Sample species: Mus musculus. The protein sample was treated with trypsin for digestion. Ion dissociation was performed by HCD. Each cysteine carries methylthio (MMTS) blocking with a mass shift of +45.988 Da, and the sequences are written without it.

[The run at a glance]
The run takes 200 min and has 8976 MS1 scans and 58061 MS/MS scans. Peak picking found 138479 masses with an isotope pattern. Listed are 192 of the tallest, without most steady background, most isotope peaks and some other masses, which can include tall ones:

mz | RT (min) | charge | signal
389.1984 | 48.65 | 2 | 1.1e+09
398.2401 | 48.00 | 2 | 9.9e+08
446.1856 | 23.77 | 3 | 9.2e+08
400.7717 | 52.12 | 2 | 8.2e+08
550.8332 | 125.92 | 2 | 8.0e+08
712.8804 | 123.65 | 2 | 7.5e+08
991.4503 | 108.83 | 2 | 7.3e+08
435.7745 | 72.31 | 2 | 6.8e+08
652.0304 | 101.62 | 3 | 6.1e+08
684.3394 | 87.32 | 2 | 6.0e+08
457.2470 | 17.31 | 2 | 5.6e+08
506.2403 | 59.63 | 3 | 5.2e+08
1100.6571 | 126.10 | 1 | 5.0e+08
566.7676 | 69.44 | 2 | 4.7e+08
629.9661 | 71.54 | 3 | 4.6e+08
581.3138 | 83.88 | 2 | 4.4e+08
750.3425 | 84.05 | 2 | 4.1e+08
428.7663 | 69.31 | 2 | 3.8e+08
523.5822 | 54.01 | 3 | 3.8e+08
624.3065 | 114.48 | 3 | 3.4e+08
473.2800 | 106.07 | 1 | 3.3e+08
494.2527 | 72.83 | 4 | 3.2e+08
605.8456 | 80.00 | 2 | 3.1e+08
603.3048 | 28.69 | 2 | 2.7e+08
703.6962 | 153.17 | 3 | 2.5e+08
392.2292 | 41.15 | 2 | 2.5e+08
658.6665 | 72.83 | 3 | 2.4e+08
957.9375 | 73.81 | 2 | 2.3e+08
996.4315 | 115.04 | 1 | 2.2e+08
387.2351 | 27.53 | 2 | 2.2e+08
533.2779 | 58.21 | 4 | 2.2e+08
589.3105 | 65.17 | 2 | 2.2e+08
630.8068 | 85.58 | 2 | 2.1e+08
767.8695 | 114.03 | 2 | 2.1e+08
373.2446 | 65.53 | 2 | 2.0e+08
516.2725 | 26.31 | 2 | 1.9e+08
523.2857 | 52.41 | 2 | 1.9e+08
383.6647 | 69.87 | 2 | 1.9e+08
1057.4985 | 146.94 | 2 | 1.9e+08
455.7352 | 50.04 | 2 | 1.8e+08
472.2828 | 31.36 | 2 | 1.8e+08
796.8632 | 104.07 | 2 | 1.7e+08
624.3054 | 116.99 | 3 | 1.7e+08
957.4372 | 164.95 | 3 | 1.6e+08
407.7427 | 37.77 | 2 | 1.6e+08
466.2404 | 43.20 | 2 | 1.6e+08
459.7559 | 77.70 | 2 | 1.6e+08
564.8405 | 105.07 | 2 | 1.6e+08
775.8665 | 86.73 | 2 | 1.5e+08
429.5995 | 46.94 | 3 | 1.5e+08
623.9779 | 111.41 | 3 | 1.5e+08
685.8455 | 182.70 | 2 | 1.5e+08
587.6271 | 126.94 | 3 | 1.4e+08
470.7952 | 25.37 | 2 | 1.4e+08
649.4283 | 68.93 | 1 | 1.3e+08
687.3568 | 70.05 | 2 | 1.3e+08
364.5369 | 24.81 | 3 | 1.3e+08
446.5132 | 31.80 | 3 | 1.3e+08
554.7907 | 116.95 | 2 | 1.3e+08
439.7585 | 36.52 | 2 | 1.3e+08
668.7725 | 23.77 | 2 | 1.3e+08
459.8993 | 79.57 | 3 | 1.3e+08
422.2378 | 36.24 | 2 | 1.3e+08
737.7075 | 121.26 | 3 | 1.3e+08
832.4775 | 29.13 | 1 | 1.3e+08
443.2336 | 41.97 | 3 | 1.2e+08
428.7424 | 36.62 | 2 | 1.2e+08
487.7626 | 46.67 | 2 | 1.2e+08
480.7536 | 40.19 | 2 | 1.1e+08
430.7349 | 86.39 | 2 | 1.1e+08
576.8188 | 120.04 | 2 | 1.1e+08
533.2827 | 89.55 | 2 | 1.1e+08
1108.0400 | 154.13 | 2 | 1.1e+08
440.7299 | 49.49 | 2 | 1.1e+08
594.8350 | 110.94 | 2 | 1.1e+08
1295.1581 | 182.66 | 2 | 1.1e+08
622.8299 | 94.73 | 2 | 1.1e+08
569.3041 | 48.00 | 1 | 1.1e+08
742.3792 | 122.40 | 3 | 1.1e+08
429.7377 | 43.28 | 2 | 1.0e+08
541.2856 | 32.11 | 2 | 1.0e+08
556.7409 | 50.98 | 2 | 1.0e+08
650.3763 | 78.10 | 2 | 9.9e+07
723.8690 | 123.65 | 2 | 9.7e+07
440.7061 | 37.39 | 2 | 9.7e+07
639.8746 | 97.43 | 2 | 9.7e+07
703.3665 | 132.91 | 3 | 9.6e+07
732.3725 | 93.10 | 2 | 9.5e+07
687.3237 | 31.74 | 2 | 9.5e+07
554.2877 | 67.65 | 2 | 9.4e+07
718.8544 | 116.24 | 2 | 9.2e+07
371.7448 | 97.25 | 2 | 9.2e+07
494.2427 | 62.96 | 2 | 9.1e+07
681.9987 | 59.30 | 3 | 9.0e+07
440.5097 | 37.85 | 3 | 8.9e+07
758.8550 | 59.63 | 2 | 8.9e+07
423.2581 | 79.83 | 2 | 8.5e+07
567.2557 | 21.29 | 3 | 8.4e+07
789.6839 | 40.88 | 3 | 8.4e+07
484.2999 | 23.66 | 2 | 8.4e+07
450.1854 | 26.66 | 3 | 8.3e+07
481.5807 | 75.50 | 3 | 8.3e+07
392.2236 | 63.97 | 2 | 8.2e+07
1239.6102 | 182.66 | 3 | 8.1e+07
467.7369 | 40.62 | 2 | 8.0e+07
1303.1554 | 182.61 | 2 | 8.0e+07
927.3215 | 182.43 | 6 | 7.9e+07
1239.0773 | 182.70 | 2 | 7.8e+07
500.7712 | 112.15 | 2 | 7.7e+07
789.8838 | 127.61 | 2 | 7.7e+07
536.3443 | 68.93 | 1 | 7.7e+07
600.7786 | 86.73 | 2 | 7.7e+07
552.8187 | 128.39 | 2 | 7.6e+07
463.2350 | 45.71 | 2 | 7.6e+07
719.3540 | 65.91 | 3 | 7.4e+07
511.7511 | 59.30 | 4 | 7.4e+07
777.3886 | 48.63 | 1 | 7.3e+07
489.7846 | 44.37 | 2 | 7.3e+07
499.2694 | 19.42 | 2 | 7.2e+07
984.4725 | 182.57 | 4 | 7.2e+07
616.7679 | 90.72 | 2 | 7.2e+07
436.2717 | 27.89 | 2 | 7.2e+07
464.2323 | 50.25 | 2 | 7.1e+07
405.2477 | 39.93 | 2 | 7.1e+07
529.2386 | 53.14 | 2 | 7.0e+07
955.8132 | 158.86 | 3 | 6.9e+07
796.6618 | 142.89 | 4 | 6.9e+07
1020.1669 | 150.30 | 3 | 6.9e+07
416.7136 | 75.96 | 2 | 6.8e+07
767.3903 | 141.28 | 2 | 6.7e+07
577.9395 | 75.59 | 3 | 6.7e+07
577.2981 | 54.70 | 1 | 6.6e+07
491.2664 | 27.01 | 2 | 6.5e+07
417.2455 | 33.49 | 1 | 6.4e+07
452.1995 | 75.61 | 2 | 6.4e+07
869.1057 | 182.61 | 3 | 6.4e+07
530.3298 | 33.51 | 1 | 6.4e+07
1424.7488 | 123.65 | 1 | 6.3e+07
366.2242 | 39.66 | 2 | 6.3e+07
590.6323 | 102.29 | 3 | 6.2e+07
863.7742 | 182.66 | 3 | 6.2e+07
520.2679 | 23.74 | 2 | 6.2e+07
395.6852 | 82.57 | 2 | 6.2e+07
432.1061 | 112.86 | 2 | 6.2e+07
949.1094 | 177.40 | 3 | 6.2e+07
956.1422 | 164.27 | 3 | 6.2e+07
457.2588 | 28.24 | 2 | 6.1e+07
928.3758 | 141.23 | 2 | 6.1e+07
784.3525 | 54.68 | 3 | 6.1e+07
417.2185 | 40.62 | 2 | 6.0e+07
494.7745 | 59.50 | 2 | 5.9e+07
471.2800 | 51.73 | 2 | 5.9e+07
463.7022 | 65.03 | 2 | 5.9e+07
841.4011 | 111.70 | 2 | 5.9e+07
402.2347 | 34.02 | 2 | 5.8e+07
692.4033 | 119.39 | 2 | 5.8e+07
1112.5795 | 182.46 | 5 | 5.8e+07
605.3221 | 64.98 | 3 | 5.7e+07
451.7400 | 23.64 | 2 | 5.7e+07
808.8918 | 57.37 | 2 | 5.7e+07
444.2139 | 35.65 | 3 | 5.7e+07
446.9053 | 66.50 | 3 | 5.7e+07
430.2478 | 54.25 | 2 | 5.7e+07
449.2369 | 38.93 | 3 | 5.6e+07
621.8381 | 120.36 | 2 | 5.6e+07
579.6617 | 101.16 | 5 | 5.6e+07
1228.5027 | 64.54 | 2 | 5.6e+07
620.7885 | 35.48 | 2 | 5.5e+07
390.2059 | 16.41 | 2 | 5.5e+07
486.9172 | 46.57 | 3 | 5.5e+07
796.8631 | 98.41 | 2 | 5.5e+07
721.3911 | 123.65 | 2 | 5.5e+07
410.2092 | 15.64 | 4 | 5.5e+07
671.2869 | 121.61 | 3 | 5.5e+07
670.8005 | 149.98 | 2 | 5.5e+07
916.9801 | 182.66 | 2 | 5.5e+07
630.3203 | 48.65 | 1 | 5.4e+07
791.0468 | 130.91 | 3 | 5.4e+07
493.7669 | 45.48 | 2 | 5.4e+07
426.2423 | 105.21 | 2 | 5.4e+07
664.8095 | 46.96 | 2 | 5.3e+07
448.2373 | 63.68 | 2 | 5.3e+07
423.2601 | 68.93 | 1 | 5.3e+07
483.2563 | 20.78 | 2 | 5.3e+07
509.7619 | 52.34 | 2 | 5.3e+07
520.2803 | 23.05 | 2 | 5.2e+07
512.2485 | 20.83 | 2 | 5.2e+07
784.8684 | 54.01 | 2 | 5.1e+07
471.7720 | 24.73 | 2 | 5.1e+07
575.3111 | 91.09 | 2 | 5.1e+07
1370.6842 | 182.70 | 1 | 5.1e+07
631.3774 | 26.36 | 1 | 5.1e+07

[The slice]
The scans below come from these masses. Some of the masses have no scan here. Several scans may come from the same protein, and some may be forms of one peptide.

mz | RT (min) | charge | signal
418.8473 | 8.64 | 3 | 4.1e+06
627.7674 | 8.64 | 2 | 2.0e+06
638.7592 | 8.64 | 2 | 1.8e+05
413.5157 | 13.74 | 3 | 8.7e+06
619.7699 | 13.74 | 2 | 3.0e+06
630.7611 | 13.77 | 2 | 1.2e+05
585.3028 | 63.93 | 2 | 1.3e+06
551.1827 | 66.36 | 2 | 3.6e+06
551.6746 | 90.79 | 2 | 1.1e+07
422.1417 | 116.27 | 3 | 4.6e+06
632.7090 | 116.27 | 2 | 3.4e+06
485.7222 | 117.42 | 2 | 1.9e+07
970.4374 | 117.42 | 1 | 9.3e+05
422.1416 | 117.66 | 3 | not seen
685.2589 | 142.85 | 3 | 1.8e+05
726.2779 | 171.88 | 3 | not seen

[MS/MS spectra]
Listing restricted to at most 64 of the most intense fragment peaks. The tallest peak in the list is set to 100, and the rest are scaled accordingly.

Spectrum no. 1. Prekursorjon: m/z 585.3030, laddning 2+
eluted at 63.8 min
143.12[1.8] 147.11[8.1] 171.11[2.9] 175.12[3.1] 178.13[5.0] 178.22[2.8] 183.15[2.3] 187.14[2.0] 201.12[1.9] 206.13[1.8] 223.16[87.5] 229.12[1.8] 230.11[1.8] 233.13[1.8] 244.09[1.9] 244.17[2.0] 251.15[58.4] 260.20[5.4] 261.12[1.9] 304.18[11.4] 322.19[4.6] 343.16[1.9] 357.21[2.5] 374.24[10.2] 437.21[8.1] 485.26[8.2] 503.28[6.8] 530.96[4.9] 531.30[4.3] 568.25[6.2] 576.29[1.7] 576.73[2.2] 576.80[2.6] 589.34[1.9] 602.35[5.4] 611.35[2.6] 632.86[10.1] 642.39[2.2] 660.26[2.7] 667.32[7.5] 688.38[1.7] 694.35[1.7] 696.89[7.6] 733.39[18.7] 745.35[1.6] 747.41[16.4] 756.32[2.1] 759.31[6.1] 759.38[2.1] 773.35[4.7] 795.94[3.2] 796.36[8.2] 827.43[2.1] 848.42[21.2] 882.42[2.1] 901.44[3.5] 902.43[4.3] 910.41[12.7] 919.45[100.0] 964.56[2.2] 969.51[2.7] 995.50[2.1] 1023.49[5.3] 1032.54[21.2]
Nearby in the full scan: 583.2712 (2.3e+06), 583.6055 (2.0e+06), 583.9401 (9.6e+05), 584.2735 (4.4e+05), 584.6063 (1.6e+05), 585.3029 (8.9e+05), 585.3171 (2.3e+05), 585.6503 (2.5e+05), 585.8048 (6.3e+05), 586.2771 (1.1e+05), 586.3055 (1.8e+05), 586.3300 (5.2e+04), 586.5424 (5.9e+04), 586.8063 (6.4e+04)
Suggested sequence: HIAN(deam)MVENLK [99%]
Source protein: E3 ubiquitin-protein ligase TRIM21 (Trim21, Q62191)
Peaks accounted for: 147.11 y1, 201.12 internal VE-CO, 223.16 a2, 229.12 internal VE, 244.09 internal EN, 251.15 b2, 260.20 y2, 304.18 b3-H2O, 322.19 b3, 343.16 internal VEN, 357.21 y3-NH3, 374.24 y3, 437.21 b4, 503.28 y4, 568.25 b5, 602.35 y5, 667.32 b6, 733.39 y6, 796.36 b7, 848.42 y7, 901.44 y8-H2O, 902.43 y8-NH3, 910.41 b8, 919.45 y8, 995.50 a9, 1023.49 b9, 1032.54 y9

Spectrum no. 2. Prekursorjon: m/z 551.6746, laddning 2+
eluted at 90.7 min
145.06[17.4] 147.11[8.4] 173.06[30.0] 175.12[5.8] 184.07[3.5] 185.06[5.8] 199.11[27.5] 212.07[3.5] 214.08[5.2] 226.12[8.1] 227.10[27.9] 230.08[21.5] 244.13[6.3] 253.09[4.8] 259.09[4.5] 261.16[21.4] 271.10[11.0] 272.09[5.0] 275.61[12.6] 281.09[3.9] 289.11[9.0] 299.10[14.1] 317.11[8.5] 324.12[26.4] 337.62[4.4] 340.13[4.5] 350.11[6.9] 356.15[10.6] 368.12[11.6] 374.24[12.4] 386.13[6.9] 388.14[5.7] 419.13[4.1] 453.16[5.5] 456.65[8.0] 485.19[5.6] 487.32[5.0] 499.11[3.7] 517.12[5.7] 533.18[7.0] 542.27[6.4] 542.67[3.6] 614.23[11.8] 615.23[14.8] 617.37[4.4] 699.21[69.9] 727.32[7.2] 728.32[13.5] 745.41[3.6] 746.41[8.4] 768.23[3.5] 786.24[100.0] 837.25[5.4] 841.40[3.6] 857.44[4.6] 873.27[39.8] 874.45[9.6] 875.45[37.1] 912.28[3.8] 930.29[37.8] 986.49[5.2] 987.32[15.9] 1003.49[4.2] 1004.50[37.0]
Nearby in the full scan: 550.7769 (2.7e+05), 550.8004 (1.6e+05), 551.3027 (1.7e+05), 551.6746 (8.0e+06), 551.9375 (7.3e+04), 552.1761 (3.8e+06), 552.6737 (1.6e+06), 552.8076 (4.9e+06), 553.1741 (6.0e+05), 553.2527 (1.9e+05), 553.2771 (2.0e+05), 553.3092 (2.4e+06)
Suggested sequence: N(deam)GGSSCPECR [99%]
Source protein: E3 ubiquitin-protein ligase TRIM21 (Trim21, Q62191)
Peaks accounted for: 145.06 a2, 173.06 b2, 175.12 y1, 199.11 internal PE-CO, 212.07 b3-H2O, 227.10 internal PE, 230.08 b3, 289.11 a4, 299.10 b4-H2O, 317.11 b4, 324.12 y2, 350.11 y5++, 386.13 b5-H2O, 453.16 y3, 456.65 y8-H2O++, 533.18 y4-NH3, 542.67 precursor-H2O++, 699.21 y5, 768.23 y6-H2O, 786.24 y6, 873.27 y7, 912.28 y8-H2O, 930.29 y8, 987.32 y9

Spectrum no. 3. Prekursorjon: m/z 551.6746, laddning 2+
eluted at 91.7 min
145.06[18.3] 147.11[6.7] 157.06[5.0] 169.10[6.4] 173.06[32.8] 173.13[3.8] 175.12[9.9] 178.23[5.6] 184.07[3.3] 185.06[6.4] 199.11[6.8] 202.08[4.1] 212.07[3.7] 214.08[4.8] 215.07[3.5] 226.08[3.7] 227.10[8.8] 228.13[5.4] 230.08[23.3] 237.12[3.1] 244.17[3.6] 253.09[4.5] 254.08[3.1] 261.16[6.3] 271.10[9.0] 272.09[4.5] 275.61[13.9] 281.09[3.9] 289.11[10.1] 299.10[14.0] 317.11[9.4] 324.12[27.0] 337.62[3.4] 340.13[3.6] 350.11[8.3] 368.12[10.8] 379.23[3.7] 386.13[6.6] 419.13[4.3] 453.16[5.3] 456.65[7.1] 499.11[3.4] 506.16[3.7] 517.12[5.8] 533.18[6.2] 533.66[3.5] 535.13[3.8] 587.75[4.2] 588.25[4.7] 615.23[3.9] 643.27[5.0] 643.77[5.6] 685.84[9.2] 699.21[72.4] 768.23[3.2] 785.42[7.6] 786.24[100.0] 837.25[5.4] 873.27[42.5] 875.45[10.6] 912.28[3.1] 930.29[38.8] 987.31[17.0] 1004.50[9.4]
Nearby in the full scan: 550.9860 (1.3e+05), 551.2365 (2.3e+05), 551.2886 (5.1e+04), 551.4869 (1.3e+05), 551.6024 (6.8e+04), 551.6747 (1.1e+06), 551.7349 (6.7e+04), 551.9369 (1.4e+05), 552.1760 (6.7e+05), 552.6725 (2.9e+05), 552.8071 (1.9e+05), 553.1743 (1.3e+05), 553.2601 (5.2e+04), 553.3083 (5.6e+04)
The same precursor as scan 2. Recurring here: that scan's y2, y3, y5, y5++, y6, y7, y8 and y9.
Suggested sequence: N(deam)GGSSCPECR [99%]
Source protein: E3 ubiquitin-protein ligase TRIM21 (Trim21, Q62191)
Peaks accounted for: 145.06 a2, 173.06 b2, 175.12 y1, 199.11 internal PE-CO, 202.08 a3, 212.07 b3-H2O, 227.10 internal PE, 230.08 b3, 289.11 a4, 299.10 b4-H2O, 317.11 b4, 324.12 y2, 350.11 y5++, 386.13 b5-H2O, 453.16 y3, 456.65 y8-H2O++, 533.18 y4-NH3, 535.13 b6-H2O, 699.21 y5, 768.23 y6-H2O, 786.24 y6, 873.27 y7, 912.28 y8-H2O, 930.29 y8, 987.31 y9

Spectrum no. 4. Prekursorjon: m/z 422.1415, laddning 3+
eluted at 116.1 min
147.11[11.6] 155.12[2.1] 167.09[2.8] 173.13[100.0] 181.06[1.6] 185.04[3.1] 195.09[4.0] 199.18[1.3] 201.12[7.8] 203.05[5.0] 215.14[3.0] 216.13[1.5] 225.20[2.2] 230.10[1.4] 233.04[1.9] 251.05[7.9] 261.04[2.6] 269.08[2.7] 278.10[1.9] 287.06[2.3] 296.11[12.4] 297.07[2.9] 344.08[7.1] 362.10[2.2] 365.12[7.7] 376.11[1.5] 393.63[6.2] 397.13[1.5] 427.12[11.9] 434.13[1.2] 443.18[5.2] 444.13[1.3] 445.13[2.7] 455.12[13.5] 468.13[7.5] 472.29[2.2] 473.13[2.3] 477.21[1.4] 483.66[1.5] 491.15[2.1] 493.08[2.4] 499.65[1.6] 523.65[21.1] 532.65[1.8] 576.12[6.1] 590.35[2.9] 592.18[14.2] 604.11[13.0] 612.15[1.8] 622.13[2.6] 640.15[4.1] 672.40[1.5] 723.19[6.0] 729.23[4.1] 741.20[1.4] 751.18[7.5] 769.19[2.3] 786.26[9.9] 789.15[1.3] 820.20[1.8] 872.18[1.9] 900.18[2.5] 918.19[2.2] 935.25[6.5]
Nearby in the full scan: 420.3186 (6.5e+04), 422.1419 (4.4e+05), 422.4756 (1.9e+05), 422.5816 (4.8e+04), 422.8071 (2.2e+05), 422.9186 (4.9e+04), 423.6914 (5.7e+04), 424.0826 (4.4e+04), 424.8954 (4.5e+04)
Suggested sequence: SIECGHCFCK [99%]
Source protein: E3 ubiquitin-protein ligase TRIM21 (Trim21, Q62191)
Peaks accounted for: 147.11 y1, 167.09 internal GH-CO, 173.13 a2, 195.09 internal GH, 201.12 b2, 269.08 internal CF-CO, 278.10 y2-H2O, 287.06 internal HC, 296.11 y2, 297.07 internal CF, 344.08 internal CGH, 365.12 y5++, 393.63 y6++, 434.13 internal HCF, 443.18 y3, 468.13 y7++, 473.13 internal ECGH, 491.15 internal GHCF, 493.08 internal CGHC, 523.65 y8-H2O++, 532.65 y8++, 592.18 y4, 729.23 y5, 786.26 y6, 935.25 y7

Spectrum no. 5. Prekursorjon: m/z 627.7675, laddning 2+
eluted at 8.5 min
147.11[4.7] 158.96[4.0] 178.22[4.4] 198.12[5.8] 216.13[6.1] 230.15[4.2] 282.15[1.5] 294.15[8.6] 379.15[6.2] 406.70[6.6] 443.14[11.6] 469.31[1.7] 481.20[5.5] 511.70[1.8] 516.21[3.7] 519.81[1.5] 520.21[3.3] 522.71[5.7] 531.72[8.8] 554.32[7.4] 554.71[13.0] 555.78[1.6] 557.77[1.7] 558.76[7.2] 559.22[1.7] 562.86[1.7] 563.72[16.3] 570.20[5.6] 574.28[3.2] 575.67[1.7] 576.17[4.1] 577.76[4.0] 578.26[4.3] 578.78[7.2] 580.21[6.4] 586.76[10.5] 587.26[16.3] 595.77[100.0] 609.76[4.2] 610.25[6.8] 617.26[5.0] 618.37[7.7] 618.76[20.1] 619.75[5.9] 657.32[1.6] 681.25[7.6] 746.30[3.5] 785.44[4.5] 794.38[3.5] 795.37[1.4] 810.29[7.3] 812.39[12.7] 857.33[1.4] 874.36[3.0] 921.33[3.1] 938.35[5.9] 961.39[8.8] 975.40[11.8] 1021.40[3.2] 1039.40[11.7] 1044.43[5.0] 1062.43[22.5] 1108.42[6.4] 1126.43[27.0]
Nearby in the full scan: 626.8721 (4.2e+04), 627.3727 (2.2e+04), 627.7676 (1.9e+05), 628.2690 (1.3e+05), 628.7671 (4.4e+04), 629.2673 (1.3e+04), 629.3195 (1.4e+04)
Suggested sequence: KSTQETHCM(ox)K [99%]
Source protein: E3 ubiquitin-protein ligase TRIM21 (Trim21, Q62191)
Peaks accounted for: 147.11 y1, 198.12 b2-H2O, 216.13 b2, 230.15 y2-CH4SO, 294.15 y2, 379.15 y3-CH4SO, 406.70 b7++, 443.14 y3, 481.20 b8++, 516.21 y4-CH4SO, 520.21 y8++, 531.72 y9-CH4SO++, 554.71 b9++, 563.72 y9++, 574.28 b5, 580.21 y4, 595.77 precursor-CH4SO++, 617.26 y5-CH4SO, 618.76 precursor-H2O++, 657.32 b6-H2O, 681.25 y5, 746.30 y6-CH4SO, 794.38 b7-H2O, 810.29 y6, 812.39 b7, 874.36 y7-CH4SO, 921.33 y7-NH3, 938.35 y7, 961.39 b8, 975.40 y8-CH4SO, 1021.40 y8-H2O, 1039.40 y8, 1044.43 b9-CH4SO, 1062.43 y9-CH4SO, 1108.42 b9, 1126.43 y9

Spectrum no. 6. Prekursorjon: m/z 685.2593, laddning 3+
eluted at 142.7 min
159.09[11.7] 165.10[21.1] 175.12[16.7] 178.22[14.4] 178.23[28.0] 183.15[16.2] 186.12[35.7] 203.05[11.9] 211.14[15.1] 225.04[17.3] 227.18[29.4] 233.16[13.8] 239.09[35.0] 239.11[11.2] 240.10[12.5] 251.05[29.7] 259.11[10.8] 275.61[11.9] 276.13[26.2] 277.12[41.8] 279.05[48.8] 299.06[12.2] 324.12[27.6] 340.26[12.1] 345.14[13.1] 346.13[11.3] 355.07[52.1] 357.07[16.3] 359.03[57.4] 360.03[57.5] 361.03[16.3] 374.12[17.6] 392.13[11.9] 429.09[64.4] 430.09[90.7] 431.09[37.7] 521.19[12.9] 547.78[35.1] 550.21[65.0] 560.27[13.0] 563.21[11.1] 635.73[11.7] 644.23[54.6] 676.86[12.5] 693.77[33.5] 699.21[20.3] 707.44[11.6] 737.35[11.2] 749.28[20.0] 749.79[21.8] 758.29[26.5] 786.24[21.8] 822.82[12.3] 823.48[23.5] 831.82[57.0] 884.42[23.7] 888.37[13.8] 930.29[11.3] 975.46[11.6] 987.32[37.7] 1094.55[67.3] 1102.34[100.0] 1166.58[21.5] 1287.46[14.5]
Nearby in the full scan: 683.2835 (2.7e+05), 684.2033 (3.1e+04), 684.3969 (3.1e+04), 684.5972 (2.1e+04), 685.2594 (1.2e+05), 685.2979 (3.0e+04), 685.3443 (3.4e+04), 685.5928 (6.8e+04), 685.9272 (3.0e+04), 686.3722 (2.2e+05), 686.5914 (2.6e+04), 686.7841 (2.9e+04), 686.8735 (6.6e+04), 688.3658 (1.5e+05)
Relative to scan 2, the neutral mass is about 951.42 Da heavier. Shared peaks include scan 2's y1, y2, y5, y6, y8 and y9.
Suggested sequence: ECIFEVGKN(deam)GGSSCPECR [99%]
Source protein: E3 ubiquitin-protein ligase TRIM21 (Trim21, Q62191)
Peaks accounted for: 175.12 y1, 186.12 internal GK, 251.05 a2, 259.11 internal FE-H2O, 275.61 y4++, 277.12 internal FE, 279.05 b2, 324.12 y2, 374.12 b3-H2O, 392.13 b3, 521.19 b4-H2O, 550.21 y4, 644.23 y12++, 693.77 y13++, 699.21 y5, 749.28 y14-H2O++, 749.79 y14-H2O++ 13C, 758.29 y14++, 786.24 y6, 822.82 y15-H2O++, 831.82 y15++, 888.37 y16++, 930.29 y8, 987.32 y9, 1102.34 y10, 1287.46 y12

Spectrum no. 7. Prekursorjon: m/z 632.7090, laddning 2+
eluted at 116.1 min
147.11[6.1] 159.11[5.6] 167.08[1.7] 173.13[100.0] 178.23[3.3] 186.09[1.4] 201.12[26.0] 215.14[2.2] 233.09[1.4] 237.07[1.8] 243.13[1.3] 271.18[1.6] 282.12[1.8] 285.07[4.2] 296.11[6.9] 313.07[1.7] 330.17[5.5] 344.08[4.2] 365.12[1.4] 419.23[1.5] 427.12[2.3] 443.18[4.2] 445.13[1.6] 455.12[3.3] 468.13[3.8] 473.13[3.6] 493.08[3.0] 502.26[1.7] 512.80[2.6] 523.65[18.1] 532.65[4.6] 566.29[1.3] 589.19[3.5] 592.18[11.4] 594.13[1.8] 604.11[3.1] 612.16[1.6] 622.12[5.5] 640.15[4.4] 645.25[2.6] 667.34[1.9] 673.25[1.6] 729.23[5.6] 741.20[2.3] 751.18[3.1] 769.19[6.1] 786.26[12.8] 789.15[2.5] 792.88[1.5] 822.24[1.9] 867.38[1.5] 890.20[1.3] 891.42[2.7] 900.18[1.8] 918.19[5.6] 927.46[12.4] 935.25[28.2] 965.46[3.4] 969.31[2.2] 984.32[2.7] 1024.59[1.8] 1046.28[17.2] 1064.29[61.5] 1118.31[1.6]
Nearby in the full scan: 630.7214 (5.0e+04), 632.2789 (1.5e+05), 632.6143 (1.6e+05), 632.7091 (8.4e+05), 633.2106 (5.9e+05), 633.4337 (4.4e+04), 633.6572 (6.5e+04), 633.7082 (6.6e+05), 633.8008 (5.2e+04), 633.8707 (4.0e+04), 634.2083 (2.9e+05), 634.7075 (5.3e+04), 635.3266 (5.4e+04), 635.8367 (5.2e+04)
The same neutral mass as scan 4, in a different charge state and at about the same time. Recurring here: that scan's y3, y4, y5, y5++, y6, y7, y7++ and y8++.
Suggested sequence: SIECGHCFCK [99%]
Source protein: E3 ubiquitin-protein ligase TRIM21 (Trim21, Q62191)
Peaks accounted for: 147.11 y1, 173.13 a2, 201.12 b2, 215.14 internal IE-CO, 243.13 internal IE, 296.11 y2, 330.17 b3, 344.08 internal CGH, 365.12 y5++, 443.18 y3, 468.13 y7++, 473.13 internal ECGH, 493.08 internal CGHC, 523.65 y8-H2O++, 532.65 y8++, 589.19 y9++, 592.18 y4, 645.25 a6, 673.25 b6, 729.23 y5, 786.26 y6, 822.24 b7, 935.25 y7, 969.31 b8, 1046.28 y8-H2O, 1064.29 y8, 1118.31 b9

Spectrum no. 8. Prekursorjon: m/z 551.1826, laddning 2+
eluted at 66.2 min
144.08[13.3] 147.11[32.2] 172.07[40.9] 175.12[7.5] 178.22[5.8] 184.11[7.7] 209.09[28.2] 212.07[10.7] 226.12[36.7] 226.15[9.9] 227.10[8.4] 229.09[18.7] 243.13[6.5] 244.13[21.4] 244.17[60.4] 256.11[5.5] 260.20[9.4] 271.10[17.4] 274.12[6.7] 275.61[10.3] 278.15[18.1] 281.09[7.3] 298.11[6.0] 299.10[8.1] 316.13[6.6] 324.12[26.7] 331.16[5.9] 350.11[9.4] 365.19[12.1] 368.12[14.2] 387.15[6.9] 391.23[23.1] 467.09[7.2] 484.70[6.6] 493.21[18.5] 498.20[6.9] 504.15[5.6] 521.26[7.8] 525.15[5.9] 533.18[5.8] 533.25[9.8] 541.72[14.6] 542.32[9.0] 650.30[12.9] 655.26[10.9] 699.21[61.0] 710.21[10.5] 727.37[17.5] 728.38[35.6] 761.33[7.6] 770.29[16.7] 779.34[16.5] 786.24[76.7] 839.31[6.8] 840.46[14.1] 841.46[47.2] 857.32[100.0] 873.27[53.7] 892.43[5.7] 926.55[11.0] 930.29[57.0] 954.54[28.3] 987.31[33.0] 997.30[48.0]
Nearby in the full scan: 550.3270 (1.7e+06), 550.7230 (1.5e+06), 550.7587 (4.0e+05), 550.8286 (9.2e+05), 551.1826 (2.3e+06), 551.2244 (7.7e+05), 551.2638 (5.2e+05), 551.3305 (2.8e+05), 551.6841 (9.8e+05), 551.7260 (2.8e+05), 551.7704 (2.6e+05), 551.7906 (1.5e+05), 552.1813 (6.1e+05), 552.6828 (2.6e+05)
Relative to scan 2, this peptide measures about 0.98 Da lighter. Shared peaks include scan 2's y1, y2, y5, y5++, y6, y7, y8 and y9. Moved by the same mass: that scan's b2 to 172.07, b3 to 229.09, b4 to 316.13.
Suggested sequence: NGGSSCPECR [99%]
Source protein: E3 ubiquitin-protein ligase TRIM21 (Trim21, Q62191)
Peaks accounted for: 144.08 a2, 172.07 b2, 175.12 y1, 212.07 b3-NH3, 229.09 b3, 298.11 b4-H2O, 299.10 b4-NH3, 316.13 b4, 324.12 y2, 350.11 y5++, 699.21 y5, 786.24 y6, 873.27 y7, 930.29 y8, 987.31 y9
Further peaks fit a co-eluting peptide: DKSDCDFPK/2 at m/z 550.72, with 147.11 y1, 244.13 b2, 244.17 y2, 331.16 b3, 391.23 y3, 655.26 y5, 710.21 b6, 770.29 y6, 857.32 y7

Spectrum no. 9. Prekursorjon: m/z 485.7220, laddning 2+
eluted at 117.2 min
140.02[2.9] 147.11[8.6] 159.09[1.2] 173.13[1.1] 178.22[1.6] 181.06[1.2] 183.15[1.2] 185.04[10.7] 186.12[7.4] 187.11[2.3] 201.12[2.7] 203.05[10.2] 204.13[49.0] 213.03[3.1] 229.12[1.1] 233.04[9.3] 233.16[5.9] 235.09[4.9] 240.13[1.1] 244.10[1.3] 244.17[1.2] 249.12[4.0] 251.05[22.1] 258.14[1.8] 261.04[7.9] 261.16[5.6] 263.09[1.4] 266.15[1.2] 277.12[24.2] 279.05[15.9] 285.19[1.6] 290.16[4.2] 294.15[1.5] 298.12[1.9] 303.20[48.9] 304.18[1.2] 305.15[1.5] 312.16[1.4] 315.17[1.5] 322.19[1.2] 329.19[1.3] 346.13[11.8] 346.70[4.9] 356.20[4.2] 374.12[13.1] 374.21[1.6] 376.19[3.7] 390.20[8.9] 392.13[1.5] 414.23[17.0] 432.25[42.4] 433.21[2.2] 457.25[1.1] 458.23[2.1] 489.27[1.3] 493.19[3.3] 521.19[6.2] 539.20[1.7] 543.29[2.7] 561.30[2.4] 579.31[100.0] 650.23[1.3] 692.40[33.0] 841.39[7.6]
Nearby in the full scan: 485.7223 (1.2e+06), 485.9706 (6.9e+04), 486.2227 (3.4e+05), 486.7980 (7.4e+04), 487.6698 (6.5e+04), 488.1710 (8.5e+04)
Relative to scan 6, this peptide measures about 1083.33 Da lighter. The peaks in common include scan 6's b2 and b3. Moved by the same mass, divided by the ion's charge: scan 6's y12 to 204.13 (y2 here), y15++ to 290.16 (y5++ here), y16++ to 346.70 (y6++ here).
Suggested sequence: ECIFEVGK [99%]
Source protein: E3 ubiquitin-protein ligase TRIM21 (Trim21, Q62191)
Peaks accounted for: 147.11 y1, 186.12 y2-H2O, 187.11 y2-NH3, 201.12 internal EV-CO, 204.13 y2, 229.12 internal EV, 233.16 internal IF-CO, 235.09 internal CI-CO, 249.12 internal FE-CO, 251.05 a2, 261.04 b2-H2O, 261.16 internal IF, 263.09 internal CI, 277.12 internal FE, 279.05 b2, 285.19 y3-H2O, 290.16 y5++, 303.20 y3, 346.70 y6++, 374.12 b3-H2O, 376.19 internal FEV, 390.20 internal IFE, 392.13 b3, 414.23 y4-H2O, 432.25 y4, 433.21 internal FEVG, 489.27 internal IFEV, 521.19 b4-H2O, 539.20 b4, 561.30 y5-H2O, 579.31 y5, 650.23 b5-H2O, 692.40 y6, 841.39 y7

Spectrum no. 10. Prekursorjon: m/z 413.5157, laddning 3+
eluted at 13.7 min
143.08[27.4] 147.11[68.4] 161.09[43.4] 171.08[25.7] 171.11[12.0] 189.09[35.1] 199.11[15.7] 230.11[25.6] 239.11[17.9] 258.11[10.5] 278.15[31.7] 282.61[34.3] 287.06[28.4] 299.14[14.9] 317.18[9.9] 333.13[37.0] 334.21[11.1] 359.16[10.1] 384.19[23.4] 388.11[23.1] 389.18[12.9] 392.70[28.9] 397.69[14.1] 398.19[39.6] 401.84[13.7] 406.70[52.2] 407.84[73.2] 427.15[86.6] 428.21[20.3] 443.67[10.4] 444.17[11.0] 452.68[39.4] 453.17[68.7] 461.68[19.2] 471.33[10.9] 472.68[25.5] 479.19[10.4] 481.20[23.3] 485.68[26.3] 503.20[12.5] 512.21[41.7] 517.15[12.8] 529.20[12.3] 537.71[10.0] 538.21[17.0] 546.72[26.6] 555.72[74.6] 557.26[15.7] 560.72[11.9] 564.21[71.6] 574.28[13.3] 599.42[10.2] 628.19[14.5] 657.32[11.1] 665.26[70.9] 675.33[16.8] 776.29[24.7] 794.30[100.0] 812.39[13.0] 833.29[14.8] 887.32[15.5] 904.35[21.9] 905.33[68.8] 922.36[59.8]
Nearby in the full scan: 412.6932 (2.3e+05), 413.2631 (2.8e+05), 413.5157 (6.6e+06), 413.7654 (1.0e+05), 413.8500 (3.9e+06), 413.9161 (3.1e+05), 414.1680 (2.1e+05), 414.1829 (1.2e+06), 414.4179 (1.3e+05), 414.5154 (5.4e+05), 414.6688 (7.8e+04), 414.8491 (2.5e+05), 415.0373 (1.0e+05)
Against scan 5, the neutral mass is about 16.00 Da lighter. Shared peaks include scan 5's b5, b7, b7++, b8++ and y1. Moved by the same mass, divided by the ion's charge: that scan's b9++ to 546.72, y2 to 278.15, y3 to 427.15, y4 to 564.21, y5 to 665.26.
Suggested sequence: KSTQETHCMK [99%]
Source protein: E3 ubiquitin-protein ligase TRIM21 (Trim21, Q62191)
Peaks accounted for: 147.11 y1, 161.09 internal ST-CO, 171.08 internal ST-H2O, 189.09 internal ST, 199.11 b2-NH3, 230.11 internal TQ, 239.11 internal TH, 258.11 internal QE, 278.15 y2, 282.61 y4++, 287.06 internal HC, 317.18 b3, 333.13 y5++, 359.16 internal TQE, 388.11 internal THC, 397.69 b7-H2O++, 398.19 b7-NH3++, 406.70 b7++, 407.84 precursor-NH3+++, 427.15 y3, 428.21 b4-NH3, 452.68 y7-H2O++, 453.17 y7-NH3++, 461.68 y7++, 472.68 b8-NH3++, 481.20 b8++, 503.20 y8-H2O++, 512.21 y8++, 517.15 internal ETHC, 537.71 b9-H2O++, 538.21 b9-NH3++, 546.72 b9++, 555.72 y9++, 557.26 b5-NH3, 564.21 y4, 574.28 b5, 657.32 b6-H2O, 665.26 y5, 675.33 b6, 776.29 y6-H2O, 794.30 y6, 812.39 b7, 904.35 y7-H2O, 905.33 y7-NH3, 922.36 y7

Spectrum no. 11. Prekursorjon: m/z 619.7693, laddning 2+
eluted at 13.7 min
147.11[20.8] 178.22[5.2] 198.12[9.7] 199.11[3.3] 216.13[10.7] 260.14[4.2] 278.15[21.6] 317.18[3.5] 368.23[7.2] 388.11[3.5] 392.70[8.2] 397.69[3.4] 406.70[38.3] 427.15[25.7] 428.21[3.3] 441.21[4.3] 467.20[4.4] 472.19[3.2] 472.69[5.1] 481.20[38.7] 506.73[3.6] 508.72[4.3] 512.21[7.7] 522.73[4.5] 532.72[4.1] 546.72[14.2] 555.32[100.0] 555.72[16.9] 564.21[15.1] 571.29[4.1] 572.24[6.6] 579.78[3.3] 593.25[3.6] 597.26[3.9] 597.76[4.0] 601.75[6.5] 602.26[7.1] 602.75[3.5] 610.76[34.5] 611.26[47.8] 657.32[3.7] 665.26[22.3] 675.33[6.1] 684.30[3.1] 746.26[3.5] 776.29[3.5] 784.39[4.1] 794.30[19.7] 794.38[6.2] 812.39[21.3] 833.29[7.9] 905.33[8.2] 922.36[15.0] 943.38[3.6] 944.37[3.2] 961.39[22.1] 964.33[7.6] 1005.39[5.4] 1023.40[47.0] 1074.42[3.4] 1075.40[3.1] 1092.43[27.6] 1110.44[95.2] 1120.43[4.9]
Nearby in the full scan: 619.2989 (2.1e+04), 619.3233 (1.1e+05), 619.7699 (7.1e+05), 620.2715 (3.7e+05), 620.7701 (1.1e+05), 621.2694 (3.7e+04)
Same neutral mass as scan 10, in a different charge state and at about the same time. Recurring here: that scan's y2, y3, y4, y5, y6, y7, y8++ and y9++.
Suggested sequence: KSTQETHCMK [99%]
Source protein: E3 ubiquitin-protein ligase TRIM21 (Trim21, Q62191)
Peaks accounted for: 147.11 y1, 198.12 b2-H2O, 199.11 b2-NH3, 216.13 b2, 260.14 y2-H2O, 278.15 y2, 317.18 b3, 388.11 internal THC, 397.69 b7-H2O++, 406.70 b7++, 427.15 y3, 428.21 b4-NH3, 472.19 b8-H2O++, 472.69 b8-NH3++, 481.20 b8++, 512.21 y8++, 546.72 b9++, 555.72 y9++, 564.21 y4, 610.76 precursor-H2O++, 611.26 precursor-NH3++, 657.32 b6-H2O, 665.26 y5, 675.33 b6, 776.29 y6-H2O, 784.39 a7, 794.30 y6, 794.38 b7-H2O, 812.39 b7, 905.33 y7-NH3, 922.36 y7, 943.38 b8-H2O, 944.37 b8-NH3, 961.39 b8, 1005.39 y8-H2O, 1023.40 y8, 1074.42 b9-H2O, 1075.40 b9-NH3, 1092.43 b9, 1110.44 y9

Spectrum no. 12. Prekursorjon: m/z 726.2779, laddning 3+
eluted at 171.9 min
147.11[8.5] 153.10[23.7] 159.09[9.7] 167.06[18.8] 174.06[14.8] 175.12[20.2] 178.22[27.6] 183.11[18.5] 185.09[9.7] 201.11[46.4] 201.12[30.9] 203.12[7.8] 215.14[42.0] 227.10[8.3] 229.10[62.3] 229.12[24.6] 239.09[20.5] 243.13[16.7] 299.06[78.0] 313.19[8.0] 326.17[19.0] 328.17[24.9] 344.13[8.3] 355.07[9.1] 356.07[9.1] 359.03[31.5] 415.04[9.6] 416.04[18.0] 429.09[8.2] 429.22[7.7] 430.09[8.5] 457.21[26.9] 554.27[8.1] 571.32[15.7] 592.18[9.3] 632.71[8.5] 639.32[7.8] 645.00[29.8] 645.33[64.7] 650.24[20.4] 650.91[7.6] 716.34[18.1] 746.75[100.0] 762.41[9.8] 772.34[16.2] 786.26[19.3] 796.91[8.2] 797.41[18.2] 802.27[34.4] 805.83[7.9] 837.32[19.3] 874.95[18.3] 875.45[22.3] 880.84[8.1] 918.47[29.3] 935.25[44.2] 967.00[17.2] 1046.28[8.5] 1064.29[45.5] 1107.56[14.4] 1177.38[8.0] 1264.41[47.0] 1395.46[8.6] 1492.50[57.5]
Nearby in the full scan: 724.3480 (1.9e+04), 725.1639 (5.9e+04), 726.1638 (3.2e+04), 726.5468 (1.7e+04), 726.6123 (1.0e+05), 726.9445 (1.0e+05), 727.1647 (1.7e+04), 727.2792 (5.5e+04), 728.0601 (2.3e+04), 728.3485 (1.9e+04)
Against scan 7, this peptide measures about 912.41 Da heavier. Shared peaks include that scan's y1, y4, y6, y7 and y8.
Suggested sequence: LDPMVEPMSIECGHCFCK [99%]
Source protein: E3 ubiquitin-protein ligase TRIM21 (Trim21, Q62191)
Peaks accounted for: 147.11 y1, 201.12 a2, 229.12 b2, 326.17 b3, 328.17 internal PMV, 344.13 internal DPM, 429.22 a4, 457.21 b4, 554.27 internal PMVEP, 592.18 y4, 632.71 y10++, 650.24 y16+++, 746.75 y12++, 786.26 y6, 802.27 y13-H2O++, 935.25 y7, 1046.28 y8-H2O, 1064.29 y8, 1177.38 y9, 1264.41 y10, 1395.46 y11, 1492.50 y12

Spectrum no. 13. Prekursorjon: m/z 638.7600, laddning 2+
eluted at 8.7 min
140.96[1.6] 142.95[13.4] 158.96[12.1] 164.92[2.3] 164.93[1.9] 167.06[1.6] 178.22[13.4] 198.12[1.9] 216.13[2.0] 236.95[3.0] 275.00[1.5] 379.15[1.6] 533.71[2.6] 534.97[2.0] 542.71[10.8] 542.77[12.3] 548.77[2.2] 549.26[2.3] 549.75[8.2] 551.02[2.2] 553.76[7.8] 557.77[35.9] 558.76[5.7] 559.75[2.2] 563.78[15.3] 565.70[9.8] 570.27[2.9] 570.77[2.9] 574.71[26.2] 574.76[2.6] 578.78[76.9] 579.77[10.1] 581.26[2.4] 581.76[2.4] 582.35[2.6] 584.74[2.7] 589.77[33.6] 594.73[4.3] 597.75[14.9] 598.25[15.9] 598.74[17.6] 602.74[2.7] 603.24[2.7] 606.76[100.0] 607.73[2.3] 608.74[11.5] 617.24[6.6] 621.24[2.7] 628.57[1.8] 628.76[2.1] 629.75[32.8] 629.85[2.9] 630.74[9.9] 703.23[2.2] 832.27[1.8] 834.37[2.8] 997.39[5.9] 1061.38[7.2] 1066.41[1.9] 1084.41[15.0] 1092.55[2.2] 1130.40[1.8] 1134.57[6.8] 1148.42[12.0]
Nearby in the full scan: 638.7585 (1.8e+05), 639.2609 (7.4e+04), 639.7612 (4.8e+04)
Suggested sequence: KSTQETHCM(ox)K with a sodium ion in place of a proton (+21.982 Da); the site is not settled [35%]
Source protein: E3 ubiquitin-protein ligase TRIM21 (Trim21, Q62191), if the peptide is right
Peaks accounted for: 198.12 b2-H2O, 216.13 b2, 379.15 y3-CH4SO, 542.71 y9-CH4SO++, 565.70 b9++, 574.71 y9++, 606.76 precursor-CH4SO++, 629.75 precursor-H2O++, 832.27 y6, 834.37 b7, 997.39 y8-CH4SO, 1061.38 y8, 1066.41 b9-CH4SO, 1084.41 y9-CH4SO, 1130.40 b9, 1148.42 y9

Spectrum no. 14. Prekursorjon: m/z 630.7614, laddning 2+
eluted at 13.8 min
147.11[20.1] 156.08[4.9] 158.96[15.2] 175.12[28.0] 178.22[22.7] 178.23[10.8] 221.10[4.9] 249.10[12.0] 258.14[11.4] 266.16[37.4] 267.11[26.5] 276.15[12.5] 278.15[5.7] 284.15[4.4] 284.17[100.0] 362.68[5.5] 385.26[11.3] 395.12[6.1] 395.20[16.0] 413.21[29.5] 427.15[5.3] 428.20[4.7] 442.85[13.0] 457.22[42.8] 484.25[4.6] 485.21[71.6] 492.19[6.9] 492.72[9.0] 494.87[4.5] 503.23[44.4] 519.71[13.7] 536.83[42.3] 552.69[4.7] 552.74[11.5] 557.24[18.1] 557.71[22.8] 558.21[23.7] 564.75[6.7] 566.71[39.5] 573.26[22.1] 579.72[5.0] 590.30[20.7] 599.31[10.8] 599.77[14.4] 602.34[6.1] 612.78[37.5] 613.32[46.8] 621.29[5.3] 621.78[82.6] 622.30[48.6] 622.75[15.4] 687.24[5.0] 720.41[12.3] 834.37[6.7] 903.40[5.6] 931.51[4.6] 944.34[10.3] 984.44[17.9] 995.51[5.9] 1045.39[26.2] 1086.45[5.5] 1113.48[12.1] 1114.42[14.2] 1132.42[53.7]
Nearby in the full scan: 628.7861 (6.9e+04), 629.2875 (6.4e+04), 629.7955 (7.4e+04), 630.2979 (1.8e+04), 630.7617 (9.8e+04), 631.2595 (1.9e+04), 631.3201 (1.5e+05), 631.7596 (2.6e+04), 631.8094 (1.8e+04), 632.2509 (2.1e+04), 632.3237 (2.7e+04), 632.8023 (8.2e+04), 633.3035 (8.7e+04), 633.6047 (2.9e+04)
Compared with scan 10, this peptide measures about 21.98 Da heavier. The peaks in common include scan 10's y1, y2 and y3. Shifted by that mass, divided by the ion's charge: that scan's b7 to 834.37, b8++ to 492.19, b9++ to 557.71, y7 to 944.34, y9++ to 566.71.
Suggested sequence: KSTQETHCMK with a sodium ion in place of a proton (+21.982 Da) (unlocalised) [90%]
Source protein: E3 ubiquitin-protein ligase TRIM21 (Trim21, Q62191)
Peaks accounted for: 147.11 y1, 278.15 y2, 427.15 y3, 492.19 b8++, 557.71 b9++, 558.21 b9++ 13C, 566.71 y9++, 834.37 b7, 944.34 y7, 1045.39 y8, 1114.42 b9, 1132.42 y9

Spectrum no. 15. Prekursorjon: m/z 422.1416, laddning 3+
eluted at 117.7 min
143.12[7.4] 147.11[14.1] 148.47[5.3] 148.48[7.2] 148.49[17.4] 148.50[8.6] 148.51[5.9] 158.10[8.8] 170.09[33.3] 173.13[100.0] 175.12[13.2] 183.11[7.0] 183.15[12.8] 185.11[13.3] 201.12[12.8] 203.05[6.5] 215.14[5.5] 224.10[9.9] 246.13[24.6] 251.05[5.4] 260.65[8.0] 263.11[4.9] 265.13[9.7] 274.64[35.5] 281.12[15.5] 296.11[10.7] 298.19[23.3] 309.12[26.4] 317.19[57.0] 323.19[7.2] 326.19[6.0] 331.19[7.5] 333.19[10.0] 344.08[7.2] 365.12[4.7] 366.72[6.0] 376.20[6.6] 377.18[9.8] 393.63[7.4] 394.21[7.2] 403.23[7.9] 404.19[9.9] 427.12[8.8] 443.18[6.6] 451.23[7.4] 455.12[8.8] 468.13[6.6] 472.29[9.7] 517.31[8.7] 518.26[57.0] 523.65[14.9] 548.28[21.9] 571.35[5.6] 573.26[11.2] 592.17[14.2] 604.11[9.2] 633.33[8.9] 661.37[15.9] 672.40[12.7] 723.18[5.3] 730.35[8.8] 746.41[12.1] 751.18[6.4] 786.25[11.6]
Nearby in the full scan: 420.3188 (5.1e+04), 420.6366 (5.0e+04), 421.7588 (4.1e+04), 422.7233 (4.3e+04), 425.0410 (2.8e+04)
The same precursor as scan 4, but 2 min later. Shared peaks include that scan's y1, y2, y3, y4, y5++, y6, y6++ and y7++.
Suggested sequence: SIECGHCFCK [99%]
Source protein: E3 ubiquitin-protein ligase TRIM21 (Trim21, Q62191)
Peaks accounted for: 147.11 y1, 173.13 a2, 183.11 b2-H2O, 201.12 b2, 296.11 y2, 344.08 internal CGH, 365.12 y5++, 393.63 y6++, 443.18 y3, 468.13 y7++, 523.65 y8-H2O++, 592.17 y4, 786.25 y6

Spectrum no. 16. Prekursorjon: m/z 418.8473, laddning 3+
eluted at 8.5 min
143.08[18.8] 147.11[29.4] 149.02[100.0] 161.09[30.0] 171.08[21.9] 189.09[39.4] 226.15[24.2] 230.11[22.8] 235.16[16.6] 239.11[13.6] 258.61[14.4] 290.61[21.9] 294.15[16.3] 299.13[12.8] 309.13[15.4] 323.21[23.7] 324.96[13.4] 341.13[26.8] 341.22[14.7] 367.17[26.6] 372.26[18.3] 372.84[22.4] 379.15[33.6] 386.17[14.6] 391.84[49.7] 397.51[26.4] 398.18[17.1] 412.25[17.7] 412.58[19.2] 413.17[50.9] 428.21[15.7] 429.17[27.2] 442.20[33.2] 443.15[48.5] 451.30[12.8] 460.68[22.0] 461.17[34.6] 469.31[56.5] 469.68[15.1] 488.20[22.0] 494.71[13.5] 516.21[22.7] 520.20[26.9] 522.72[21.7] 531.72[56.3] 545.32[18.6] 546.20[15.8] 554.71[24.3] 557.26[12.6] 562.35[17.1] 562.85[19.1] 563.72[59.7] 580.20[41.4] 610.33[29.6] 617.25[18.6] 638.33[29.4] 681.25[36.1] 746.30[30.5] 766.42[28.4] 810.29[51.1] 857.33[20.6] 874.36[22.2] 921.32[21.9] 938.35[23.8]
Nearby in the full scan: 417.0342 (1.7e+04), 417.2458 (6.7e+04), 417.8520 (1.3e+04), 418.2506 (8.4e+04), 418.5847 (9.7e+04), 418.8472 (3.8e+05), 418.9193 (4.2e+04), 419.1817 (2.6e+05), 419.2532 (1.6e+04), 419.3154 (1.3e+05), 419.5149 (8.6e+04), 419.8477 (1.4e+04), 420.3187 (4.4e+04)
The same neutral mass as scan 5, in a different charge state and at about the same time. Recurring here: scan 5's y2, y3, y4, y5, y6, y7, y8++ and y9++.
Suggested sequence: KSTQETHCM(ox)K [99%]
Source protein: E3 ubiquitin-protein ligase TRIM21 (Trim21, Q62191)
Peaks accounted for: 147.11 y1, 258.61 y4-CH4SO++, 290.61 y4++, 294.15 y2, 309.13 y5-CH4SO++, 341.13 y5++, 379.15 y3-CH4SO, 397.51 precursor-CH4SO+++, 398.18 b7-NH3++, 413.17 precursor-NH3+++, 428.21 b4-NH3, 443.15 y3, 460.68 y7-H2O++, 461.17 y7-NH3++, 469.68 y7++, 488.20 y8-CH4SO++, 516.21 y4-CH4SO, 520.20 y8++, 531.72 y9-CH4SO++, 546.20 b9-NH3++, 554.71 b9++, 557.26 b5-NH3, 563.72 y9++, 580.20 y4, 617.25 y5-CH4SO, 681.25 y5, 746.30 y6-CH4SO, 810.29 y6, 874.36 y7-CH4SO, 921.32 y7-NH3, 938.35 y7

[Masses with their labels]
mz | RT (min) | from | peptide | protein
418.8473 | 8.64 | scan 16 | KSTQETHCM(ox)K | Trim21
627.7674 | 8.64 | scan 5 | KSTQETHCM(ox)K | Trim21
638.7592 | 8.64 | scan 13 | KSTQETHCM(ox)K, carrying a sodium ion in place of a proton (+21.982 Da) at an undetermined site (only a guess) | Trim21, if the peptide is right
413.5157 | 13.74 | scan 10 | KSTQETHCMK | Trim21
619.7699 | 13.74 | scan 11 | KSTQETHCMK | Trim21
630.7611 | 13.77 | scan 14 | KSTQETHCMK, carrying a sodium ion in place of a proton (+21.982 Da) at an undetermined site | Trim21
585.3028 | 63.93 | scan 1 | HIAN(deam)MVENLK | Trim21
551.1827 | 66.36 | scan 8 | NGGSSCPECR | Trim21
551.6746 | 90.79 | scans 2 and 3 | N(deam)GGSSCPECR | Trim21
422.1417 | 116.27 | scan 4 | SIECGHCFCK | Trim21
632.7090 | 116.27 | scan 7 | SIECGHCFCK | Trim21
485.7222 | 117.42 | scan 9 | ECIFEVGK | Trim21
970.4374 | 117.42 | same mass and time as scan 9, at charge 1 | ECIFEVGK | Trim21
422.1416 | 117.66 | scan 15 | SIECGHCFCK | Trim21
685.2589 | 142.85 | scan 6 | ECIFEVGKN(deam)GGSSCPECR | Trim21
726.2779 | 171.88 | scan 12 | LDPMVEPMSIECGHCFCK | Trim21

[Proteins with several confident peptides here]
- Scans 1, 2, 3, 4, 5, 6, 7, 8, 9, 10, 11, 12, 14, 15 and 16: 7 peptides of E3 ubiquitin-protein ligase TRIM21 (Trim21, Q62191). These scans cover residues 24-59, 72-81 and 89-98 of its 470 residues. Scan 13 may belong here too.